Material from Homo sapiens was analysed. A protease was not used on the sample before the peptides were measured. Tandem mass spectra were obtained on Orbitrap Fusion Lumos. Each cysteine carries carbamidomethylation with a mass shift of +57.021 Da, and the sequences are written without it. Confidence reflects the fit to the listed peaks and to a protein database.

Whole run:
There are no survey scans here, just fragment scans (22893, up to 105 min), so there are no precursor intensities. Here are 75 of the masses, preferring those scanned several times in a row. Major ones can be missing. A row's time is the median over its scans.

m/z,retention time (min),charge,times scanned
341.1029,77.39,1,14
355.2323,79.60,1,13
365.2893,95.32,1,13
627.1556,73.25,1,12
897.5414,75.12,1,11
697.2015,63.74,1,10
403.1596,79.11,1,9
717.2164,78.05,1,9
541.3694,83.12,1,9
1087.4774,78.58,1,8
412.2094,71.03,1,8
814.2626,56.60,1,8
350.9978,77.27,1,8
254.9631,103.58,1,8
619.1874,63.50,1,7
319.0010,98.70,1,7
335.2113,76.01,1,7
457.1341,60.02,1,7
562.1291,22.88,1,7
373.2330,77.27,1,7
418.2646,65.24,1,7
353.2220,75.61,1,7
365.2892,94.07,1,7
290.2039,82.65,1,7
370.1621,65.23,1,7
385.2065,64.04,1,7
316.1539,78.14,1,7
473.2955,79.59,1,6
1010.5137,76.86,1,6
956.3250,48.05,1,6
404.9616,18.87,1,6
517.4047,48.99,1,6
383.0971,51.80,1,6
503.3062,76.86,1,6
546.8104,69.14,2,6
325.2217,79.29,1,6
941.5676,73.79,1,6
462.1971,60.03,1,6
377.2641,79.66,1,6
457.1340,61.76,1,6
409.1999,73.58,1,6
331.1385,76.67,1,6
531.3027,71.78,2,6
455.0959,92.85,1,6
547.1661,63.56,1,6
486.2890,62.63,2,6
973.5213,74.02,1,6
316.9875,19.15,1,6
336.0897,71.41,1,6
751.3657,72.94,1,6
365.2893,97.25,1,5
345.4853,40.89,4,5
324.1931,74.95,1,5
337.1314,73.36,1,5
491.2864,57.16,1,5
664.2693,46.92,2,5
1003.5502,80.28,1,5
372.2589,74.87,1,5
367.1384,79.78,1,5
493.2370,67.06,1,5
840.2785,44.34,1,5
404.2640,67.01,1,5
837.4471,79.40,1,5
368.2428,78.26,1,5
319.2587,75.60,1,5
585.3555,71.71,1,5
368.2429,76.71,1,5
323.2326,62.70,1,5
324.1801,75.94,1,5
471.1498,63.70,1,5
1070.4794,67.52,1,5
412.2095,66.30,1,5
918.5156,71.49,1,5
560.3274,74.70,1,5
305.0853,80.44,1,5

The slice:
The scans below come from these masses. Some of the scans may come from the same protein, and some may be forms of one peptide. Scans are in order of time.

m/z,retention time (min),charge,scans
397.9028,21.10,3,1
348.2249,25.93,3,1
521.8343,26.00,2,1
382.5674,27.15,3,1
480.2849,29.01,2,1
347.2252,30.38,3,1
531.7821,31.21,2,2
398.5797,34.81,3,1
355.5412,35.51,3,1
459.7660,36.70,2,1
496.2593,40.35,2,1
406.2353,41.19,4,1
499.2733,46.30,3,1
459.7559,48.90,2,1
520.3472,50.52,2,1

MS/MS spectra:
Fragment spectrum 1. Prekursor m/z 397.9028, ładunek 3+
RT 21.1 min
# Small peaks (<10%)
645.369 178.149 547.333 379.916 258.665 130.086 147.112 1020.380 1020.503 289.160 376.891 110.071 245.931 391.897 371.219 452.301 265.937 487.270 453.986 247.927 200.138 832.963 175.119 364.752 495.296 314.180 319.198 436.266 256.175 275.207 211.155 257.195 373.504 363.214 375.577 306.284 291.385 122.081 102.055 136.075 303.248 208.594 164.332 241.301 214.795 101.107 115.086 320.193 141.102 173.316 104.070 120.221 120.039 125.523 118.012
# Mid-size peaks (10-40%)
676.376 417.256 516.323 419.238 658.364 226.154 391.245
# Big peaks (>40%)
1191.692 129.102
Proposed peptides:
1) RVYKEVKNR - 99%
Source protein: ATP synthase peripheral stalk subunit b, mitochondrial (ATP5PB, P24539)
Fragment annotation: 101.107 Imm-K, 102.055 Imm-E, 136.075 Imm-Y, 175.119 y1, 256.175 b2, 258.665 y4++, 289.160 y2, 314.180 y5-H2O++, 391.245 a3, 391.897 p-H2O+++, 417.256 y3, 419.238 b3, 516.323 y4, 547.333 b4, 645.369 y5, 658.364 b5-H2O, 676.376 b5, 1191.692 p

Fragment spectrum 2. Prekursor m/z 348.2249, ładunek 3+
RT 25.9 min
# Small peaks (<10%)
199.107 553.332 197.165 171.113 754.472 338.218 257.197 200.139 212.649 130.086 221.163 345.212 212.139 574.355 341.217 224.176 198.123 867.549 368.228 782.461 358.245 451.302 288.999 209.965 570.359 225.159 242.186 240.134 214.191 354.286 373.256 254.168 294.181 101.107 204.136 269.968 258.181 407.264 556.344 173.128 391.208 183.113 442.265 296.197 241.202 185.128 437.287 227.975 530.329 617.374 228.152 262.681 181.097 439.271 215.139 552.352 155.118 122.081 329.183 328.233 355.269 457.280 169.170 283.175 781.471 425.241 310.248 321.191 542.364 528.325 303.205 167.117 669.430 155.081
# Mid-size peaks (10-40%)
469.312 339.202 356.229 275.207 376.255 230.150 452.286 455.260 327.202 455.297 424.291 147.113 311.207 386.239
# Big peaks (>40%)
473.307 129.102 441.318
Proposed peptides:
1) KLNITPTKK - 99%
Source protein: Transcription elongation factor SPT6 (SUPT6H, Q7KZ85)
Fragment annotation: 101.107 a1, 129.102 y1-H2O, 130.086 y1-NH3, 147.113 y1, 171.113 internal TP-CO, 181.097 internal TP-H2O, 199.107 internal TP, 212.139 internal TK-H2O, 214.191 a2, 215.139 internal IT, 224.176 b2-H2O, 225.159 b2-NH3, 228.152 y4-H2O++, 230.150 internal TK, 242.186 b2, 257.197 y2-H2O, 258.181 y2-NH3, 275.207 y2, 327.202 internal PTK, 328.233 a3, 329.183 internal NIT, 338.218 b3-H2O, 339.202 b3-NH3, 341.217 internal LNI, 356.229 b3, 358.245 y3-H2O, 376.255 y3, 441.318 a4, 442.265 internal LNIT, 451.302 b4-H2O, 452.286 b4-NH3, 455.297 y4-H2O, 469.312 b4, 473.307 y4, 542.364 a5, 552.352 b5-H2O, 553.332 b5-NH3, 556.344 y5-H2O, 570.359 b5, 574.355 y5, 669.430 y6-H2O

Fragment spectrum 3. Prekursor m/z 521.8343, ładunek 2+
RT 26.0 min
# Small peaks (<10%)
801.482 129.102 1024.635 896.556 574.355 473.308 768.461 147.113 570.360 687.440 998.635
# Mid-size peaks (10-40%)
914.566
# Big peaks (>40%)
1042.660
The same neutral mass as scan 2, in a different charge state and at about the same time. The peaks in common include scan 2's b5, y1, y4 and y5.
Proposed peptides:
1) KLNITPTKK - 99%
Source protein: Transcription elongation factor SPT6 (SUPT6H, Q7KZ85)
Fragment annotation: 129.102 y1-H2O, 147.113 y1, 473.308 y4, 570.360 b5, 574.355 y5, 687.440 y6, 768.461 b7, 801.482 y7, 896.556 b8, 914.566 y8, 1042.660 p

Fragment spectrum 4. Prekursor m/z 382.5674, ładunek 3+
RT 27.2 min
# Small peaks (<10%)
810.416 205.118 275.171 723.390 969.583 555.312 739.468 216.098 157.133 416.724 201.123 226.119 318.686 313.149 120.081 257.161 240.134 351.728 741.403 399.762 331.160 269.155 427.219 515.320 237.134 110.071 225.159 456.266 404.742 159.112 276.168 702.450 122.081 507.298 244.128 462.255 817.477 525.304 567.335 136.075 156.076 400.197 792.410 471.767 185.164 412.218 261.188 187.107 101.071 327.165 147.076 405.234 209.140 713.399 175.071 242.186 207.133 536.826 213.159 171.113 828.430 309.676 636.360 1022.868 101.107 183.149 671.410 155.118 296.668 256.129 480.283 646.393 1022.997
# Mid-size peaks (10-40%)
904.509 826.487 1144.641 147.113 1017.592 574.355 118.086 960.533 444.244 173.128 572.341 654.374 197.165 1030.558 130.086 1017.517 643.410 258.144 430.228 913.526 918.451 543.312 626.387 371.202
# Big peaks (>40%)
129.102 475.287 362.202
Proposed peptides:
1) KISDKVISQK - 99%
Source protein: Unconventional myosin-VIIb (MYO7B, Q6PIF6)
Fragment annotation: 101.071 Imm-Q, 101.107 a1, 129.102 y1-H2O, 130.086 y1-NH3, 147.113 y1, 225.159 b2-NH3, 242.186 b2, 257.161 y2-H2O, 258.144 y2-NH3, 275.171 y2, 313.149 internal SDK-H2O, 331.160 internal SDK, 351.728 y6++, 362.202 y3, 427.219 b4-NH3, 430.228 internal SDKV, 444.244 b4, 475.287 y4, 555.312 b5-NH3, 572.341 b5, 574.355 y5, 643.410 a6, 671.410 b6, 702.450 y6, 817.477 y7, 904.509 y8, 1017.592 y9

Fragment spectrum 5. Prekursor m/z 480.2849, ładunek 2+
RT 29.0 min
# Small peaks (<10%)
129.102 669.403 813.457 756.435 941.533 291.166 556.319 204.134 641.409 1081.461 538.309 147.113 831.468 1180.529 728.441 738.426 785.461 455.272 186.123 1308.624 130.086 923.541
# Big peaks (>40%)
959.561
Proposed peptides:
1) RANITLSGK - 99%
Source protein: Uncharacterized protein C11orf98 (C11orf98, E9PRG8)
Fragment annotation: 129.102 y1-H2O, 130.086 y1-NH3, 147.113 y1, 186.123 y2-H2O, 204.134 y2, 291.166 y3, 455.272 b4, 538.309 b5-H2O, 556.319 b5, 641.409 a6, 669.403 b6, 728.441 a7, 738.426 b7-H2O, 756.435 b7, 785.461 a8, 813.457 b8, 959.561 p

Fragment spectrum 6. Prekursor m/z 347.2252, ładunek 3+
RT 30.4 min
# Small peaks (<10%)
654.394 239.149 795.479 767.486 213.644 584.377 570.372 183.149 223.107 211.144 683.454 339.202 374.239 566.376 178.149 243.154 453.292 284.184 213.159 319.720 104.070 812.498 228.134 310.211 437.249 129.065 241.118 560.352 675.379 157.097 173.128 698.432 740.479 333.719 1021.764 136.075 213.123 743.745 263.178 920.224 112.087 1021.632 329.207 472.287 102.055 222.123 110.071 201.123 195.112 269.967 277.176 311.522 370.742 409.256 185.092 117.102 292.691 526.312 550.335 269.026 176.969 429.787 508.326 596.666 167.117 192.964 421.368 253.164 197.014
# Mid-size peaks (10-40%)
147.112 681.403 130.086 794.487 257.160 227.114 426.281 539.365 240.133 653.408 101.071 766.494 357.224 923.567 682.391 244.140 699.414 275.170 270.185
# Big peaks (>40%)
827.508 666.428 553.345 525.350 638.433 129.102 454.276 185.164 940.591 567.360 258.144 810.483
Proposed peptides:
1) VISRPIVQK - 99%
Source protein: Uncharacterized protein KIAA1958 (KIAA1958, Q8N8K9)
Fragment annotation: 101.071 Imm-Q, 112.087 Imm-R-NH3, 129.102 y1-H2O, 130.086 y1-NH3, 147.112 y1, 173.128 internal IS-CO, 183.149 internal PI-CO, 185.164 a2, 201.123 internal IS, 211.144 internal PI, 213.159 b2, 228.134 internal VQ, 244.140 internal SR, 257.160 y2-H2O, 258.144 y2-NH3, 275.170 y2, 277.176 b5++, 292.691 y5++, 310.211 internal PIV, 333.719 b6++, 357.224 internal ISR, 370.742 y6++, 374.239 y3, 454.276 internal ISRP, 525.350 a5, 553.345 b5, 584.377 y5, 638.433 a6, 666.428 b6, 740.479 y6, 810.483 y7-NH3, 827.508 y7, 923.567 y8-NH3, 940.591 y8

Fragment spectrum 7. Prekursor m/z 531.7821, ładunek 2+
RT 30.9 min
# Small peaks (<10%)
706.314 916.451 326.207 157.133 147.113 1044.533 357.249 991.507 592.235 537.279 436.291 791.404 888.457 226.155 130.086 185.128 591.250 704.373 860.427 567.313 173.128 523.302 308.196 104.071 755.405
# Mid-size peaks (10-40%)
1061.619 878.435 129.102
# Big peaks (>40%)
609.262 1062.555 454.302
Proposed peptides:
1) ALSSHTAFTK - 90%
Source protein: BRCA2-interacting transcriptional repressor EMSY (EMSY, Q7Z589)
Fragment annotation: 129.102 y1-H2O, 130.086 y1-NH3, 147.113 y1, 157.133 a2, 185.128 b2, 567.313 y5, 704.373 y6, 791.404 y7, 860.427 y8-H2O, 878.435 y8, 888.457 a9, 916.451 b9, 1062.555 p
Further peaks fit a co-eluting peptide: RSYSDPPLK (2+), giving 357.249 y3, 454.302 y4, 609.262 b5, 706.314 b6

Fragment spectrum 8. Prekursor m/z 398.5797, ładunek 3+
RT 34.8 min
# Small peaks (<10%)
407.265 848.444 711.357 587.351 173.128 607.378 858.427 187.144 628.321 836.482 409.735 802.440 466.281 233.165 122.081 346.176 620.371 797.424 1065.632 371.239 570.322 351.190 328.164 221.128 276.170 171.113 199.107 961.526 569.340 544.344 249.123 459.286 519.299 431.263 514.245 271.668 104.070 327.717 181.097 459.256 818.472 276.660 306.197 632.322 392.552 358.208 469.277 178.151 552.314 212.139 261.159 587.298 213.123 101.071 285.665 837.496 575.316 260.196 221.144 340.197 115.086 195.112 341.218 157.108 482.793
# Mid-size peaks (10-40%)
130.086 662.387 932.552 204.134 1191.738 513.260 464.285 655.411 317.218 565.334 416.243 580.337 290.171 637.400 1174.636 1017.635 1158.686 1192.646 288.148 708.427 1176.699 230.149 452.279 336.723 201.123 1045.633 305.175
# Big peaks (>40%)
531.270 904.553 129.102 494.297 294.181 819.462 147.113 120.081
Proposed peptides:
1) KTKQTISLFK - 99%
Source protein: E3 ubiquitin-protein ligase CBL (CBL, P22681)
Fragment annotation: 101.071 Imm-Q, 120.081 Imm-F, 129.102 y1-H2O, 130.086 y1-NH3, 147.113 y1, 171.113 b3-NH3++, 204.134 y3++, 212.139 b2-H2O, 213.123 b2-NH3, 230.149 b2, 276.170 y2-H2O, 285.665 b5-NH3++, 294.181 y2, 340.197 internal TKQ-H2O, 341.218 b3-NH3, 358.208 internal TKQ, 407.265 y3, 409.735 y7-H2O++, 459.256 internal TKQT, 469.277 b4-NH3, 482.793 y8++, 494.297 y4, 569.340 b5-H2O, 570.322 b5-NH3, 587.351 b5, 607.378 y5, 708.427 y6, 818.472 y7-H2O, 819.462 y7-NH3, 836.482 y7, 1065.632 y9
Further peaks fit a co-eluting peptide: RMKDPTFLGK (3+), giving 288.148 b2, 317.218 y3, 416.243 b3, 464.285 y4, 531.270 b4, 565.334 y5, 628.321 b5, 662.387 y6

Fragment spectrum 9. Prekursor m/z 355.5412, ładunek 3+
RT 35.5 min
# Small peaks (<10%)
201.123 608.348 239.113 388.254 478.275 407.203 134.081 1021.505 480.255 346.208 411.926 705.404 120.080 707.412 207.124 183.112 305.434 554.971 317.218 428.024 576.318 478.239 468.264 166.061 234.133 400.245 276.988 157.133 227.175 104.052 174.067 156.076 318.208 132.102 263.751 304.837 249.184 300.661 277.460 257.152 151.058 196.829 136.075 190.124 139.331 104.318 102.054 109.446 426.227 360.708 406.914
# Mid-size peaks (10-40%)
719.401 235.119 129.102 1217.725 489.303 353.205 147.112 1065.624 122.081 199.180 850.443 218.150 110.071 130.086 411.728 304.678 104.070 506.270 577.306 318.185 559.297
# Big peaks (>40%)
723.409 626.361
Proposed peptides:
1) ILDPHTAVAK - 99%
Source protein: Threonine synthase-like 1 (THNSL1, Q8IYQ7)
Fragment annotation: 110.071 Imm-H, 129.102 y1-H2O, 130.086 y1-NH3, 147.112 y1, 199.180 a2, 201.123 y2-NH3, 207.124 internal PH-CO, 218.150 y2, 227.175 b2, 235.119 internal PH, 239.113 internal HT, 304.678 y6-H2O++, 317.218 y3, 353.205 y7-H2O++, 388.254 y4, 407.203 internal PHTA, 489.303 y5, 506.270 internal PHTAV, 576.318 b5, 577.306 internal PHTAVA, 608.348 y6-H2O, 626.361 y6, 705.404 y7-H2O, 723.409 y7

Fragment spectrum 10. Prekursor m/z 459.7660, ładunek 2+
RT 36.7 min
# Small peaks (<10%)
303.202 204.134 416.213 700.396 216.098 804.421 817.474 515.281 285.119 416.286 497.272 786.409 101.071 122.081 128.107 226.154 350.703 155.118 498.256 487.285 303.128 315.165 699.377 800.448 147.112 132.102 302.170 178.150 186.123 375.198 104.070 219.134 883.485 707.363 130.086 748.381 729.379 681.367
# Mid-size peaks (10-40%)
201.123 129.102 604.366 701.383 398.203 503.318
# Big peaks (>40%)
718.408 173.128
Proposed peptides:
1) TVNTSLVGK - 99%
Source protein: Coiled-coil domain-containing protein 66 (CCDC66, A2RUB6)
Fragment annotation: 129.102 y1-H2O, 130.086 y1-NH3, 147.112 y1, 173.128 a2, 186.123 y2-H2O, 201.123 b2, 204.134 y2, 216.098 internal NT, 285.119 internal NTS-H2O, 302.170 internal TSL, 303.128 internal NTS, 303.202 y3, 315.165 b3, 350.703 y7-H2O++, 398.203 b4-H2O, 416.213 b4, 416.286 y4, 503.318 y5, 604.366 y6, 700.396 y7-H2O, 701.383 y7-NH3, 718.408 y7, 800.448 y8-NH3, 817.474 y8

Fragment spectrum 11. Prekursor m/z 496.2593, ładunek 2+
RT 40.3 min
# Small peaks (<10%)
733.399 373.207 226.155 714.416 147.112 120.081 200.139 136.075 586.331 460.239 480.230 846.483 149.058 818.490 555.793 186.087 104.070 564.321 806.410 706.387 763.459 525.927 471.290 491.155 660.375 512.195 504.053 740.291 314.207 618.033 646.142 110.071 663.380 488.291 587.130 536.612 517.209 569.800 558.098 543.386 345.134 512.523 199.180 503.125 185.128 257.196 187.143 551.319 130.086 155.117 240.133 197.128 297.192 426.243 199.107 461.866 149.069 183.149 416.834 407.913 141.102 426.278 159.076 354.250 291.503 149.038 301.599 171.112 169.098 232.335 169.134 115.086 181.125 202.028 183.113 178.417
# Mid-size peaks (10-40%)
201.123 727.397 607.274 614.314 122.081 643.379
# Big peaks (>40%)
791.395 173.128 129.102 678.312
Proposed peptides:
1) SLLAM(+15.99)SPEK - 99%
Source protein: Unconventional myosin-VIIb (MYO7B, Q6PIF6)
Fragment annotation: 129.102 y1-H2O, 130.086 y1-NH3, 147.112 y1, 173.128 a2, 183.113 b2-H2O, 185.128 internal LA, 201.123 b2, 314.207 b3, 373.207 y3, 460.239 y4, 607.274 y5, 614.314 y6-CH4SO, 678.312 y6, 727.397 y7-CH4SO, 791.395 y7
Further peaks fit a co-eluting peptide: RIATGSFLK (2+), giving 551.319 y5, 586.331 b6, 733.399 b7, 846.483 b8

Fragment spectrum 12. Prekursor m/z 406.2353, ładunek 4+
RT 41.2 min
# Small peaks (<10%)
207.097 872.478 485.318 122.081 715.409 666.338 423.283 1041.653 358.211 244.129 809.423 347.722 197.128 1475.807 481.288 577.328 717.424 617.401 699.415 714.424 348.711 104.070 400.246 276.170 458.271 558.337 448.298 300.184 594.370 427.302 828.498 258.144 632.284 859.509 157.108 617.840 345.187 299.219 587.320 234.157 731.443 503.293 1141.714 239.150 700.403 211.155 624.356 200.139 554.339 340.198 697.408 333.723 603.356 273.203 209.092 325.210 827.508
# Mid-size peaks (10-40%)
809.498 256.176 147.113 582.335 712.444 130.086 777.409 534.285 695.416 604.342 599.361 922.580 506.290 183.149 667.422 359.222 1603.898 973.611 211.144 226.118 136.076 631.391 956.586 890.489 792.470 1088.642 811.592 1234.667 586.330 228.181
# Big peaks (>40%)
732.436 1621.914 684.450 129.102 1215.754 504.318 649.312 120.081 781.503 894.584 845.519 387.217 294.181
Proposed peptides:
1) RVMFDKITSRIQK - 99%
Source protein: Ribonucleoside-diphosphate reductase large subunit (RRM1, P23921)
Fragment annotation: 120.081 b2-NH3++, 129.102 y1-H2O, 130.086 y1-NH3, 147.113 y1, 228.181 a2, 239.150 b2-NH3, 256.176 b2, 258.144 y2-NH3, 325.210 y8+++, 345.187 internal TSR, 358.211 y6-NH3++, 359.222 a3, 387.217 b3, 458.271 internal ITSR, 506.290 a4, 534.285 b4, 617.840 b10++, 631.391 y5, 632.284 b5-NH3, 649.312 b5, 714.424 y6-H2O, 715.409 y6-NH3, 732.436 y6, 777.409 b6, 827.508 y7-H2O, 828.498 y7-NH3, 845.519 y7, 872.478 b7-H2O, 890.489 b7, 956.586 y8-NH3, 973.611 y8, 1088.642 y9, 1234.667 b10, 1475.807 b12, 1621.914 p
Further peaks fit a co-eluting peptide: RVKTNLPIFK (3+), giving 294.181 y2, 485.318 b4, 504.318 y4, 599.361 b5, 617.401 y5, 712.444 b6, 731.443 y6, 809.498 b7, 922.580 b8

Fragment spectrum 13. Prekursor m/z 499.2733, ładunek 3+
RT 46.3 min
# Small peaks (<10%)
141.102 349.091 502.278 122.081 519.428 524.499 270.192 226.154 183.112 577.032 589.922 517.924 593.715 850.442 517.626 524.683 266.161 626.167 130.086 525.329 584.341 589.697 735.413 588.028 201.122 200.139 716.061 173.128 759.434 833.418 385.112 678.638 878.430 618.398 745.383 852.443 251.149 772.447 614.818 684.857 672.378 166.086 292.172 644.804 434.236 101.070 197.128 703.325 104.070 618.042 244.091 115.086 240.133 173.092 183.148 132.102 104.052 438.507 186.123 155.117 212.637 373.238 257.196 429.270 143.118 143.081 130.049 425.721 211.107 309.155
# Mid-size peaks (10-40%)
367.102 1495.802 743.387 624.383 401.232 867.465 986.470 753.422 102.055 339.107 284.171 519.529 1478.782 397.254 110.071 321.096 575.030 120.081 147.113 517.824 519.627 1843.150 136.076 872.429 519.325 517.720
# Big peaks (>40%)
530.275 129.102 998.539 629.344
Proposed peptides:
1) RLMEVNENILHK - 99%
Source protein: Protein Abitram (ABITRAM, Q9NX38)
Fragment annotation: 102.055 Imm-E, 104.052 Imm-M, 110.071 Imm-H, 129.102 y1-H2O, 130.086 y1-NH3, 147.113 y1, 201.122 b3++, 266.161 y2-H2O, 270.192 b2, 284.171 y2, 373.238 a3, 397.254 y3, 401.232 b3, 425.721 y7-NH3++, 434.236 y7++, 502.278 a4, 530.275 b4, 624.383 y5, 629.344 b5, 735.413 y6-H2O, 743.387 b6, 753.422 y6, 850.442 y7-NH3, 867.465 y7, 872.429 b7, 986.470 b8, 1495.802 p

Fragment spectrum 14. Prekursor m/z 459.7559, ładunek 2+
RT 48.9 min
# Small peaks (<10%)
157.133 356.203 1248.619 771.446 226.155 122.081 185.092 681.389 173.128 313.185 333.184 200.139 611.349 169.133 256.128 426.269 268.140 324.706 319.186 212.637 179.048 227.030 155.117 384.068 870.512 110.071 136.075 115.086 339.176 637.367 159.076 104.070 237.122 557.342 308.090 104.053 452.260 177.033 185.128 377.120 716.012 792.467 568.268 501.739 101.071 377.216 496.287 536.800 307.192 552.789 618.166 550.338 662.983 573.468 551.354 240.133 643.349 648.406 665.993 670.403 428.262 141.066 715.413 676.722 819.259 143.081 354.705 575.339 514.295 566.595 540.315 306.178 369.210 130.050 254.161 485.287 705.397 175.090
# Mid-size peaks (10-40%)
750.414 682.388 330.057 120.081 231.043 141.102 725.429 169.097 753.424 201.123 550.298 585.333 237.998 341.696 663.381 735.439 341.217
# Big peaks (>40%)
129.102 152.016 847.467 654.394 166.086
Proposed peptides:
1) APSLKNAAF - 99%
Source protein: ATP synthase peripheral stalk subunit b, mitochondrial (ATP5PB, P24539)
Fragment annotation: 120.081 Imm-F, 141.102 a2, 166.086 y1, 169.097 b2, 237.122 y2, 256.128 b3, 306.178 b6++, 333.184 b7-NH3++, 341.217 a4, 341.696 b7++, 369.210 b4, 377.216 b8++, 426.269 internal PSLK, 540.315 internal PSLKN, 550.298 y5, 611.349 b6, 654.394 a7, 663.381 y6, 682.388 b7, 725.429 a8, 750.414 y7, 753.424 b8, 847.467 y8

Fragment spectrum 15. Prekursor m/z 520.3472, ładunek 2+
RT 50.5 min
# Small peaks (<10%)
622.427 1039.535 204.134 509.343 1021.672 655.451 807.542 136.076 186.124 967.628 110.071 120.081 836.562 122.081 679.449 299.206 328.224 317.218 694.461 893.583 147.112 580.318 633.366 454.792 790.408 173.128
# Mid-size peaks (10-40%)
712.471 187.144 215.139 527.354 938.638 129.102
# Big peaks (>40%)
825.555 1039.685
Proposed peptides:
1) TLLGKPLLGK - 99%
Source protein: Large ribosomal subunit protein bL21m (MRPL21, Q7Z2W9)
Fragment annotation: 129.102 y1-H2O, 147.112 y1, 186.124 y2-H2O, 187.144 a2, 204.134 y2, 215.139 b2, 299.206 y3-H2O, 317.218 y3, 328.224 b3, 527.354 y5, 655.451 y6, 712.471 y7, 825.555 y8, 836.562 b8, 893.583 b9, 938.638 y9, 1039.685 p

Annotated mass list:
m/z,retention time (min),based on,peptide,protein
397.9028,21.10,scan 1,RVYKEVKNR,ATP5PB
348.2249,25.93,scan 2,KLNITPTKK,SUPT6H
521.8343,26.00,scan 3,KLNITPTKK,SUPT6H
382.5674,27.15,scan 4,KISDKVISQK,MYO7B
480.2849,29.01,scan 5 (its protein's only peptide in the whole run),RANITLSGK,C11orf98 (rests on one peptide)
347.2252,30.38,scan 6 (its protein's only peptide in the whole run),VISRPIVQK,KIAA1958 (rests on one peptide)
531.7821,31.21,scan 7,ALSSHTAFTK,EMSY
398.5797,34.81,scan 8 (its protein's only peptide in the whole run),KTKQTISLFK,CBL (rests on one peptide)
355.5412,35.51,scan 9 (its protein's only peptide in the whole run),ILDPHTAVAK,THNSL1 (rests on one peptide)
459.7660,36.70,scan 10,TVNTSLVGK,CCDC66
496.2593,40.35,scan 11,SLLAM(+15.99)SPEK,MYO7B
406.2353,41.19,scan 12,RVMFDKITSRIQK,RRM1
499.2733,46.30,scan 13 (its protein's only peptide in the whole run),RLMEVNENILHK,ABITRAM (rests on one peptide)
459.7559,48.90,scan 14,APSLKNAAF,ATP5PB
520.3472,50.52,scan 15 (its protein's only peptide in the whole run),TLLGKPLLGK,MRPL21 (rests on one peptide)

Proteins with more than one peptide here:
- Scans 1 and 14: 2 peptides of ATP synthase peripheral stalk subunit b, mitochondrial (ATP5PB, P24539). These scans cover residues 14-22 and 188-196 of its 256 residues.
- Scans 4 and 11: 2 peptides of Unconventional myosin-VIIb (MYO7B, Q6PIF6). These scans cover residues 1577-1585 and 1845-1854 of its 2116 residues.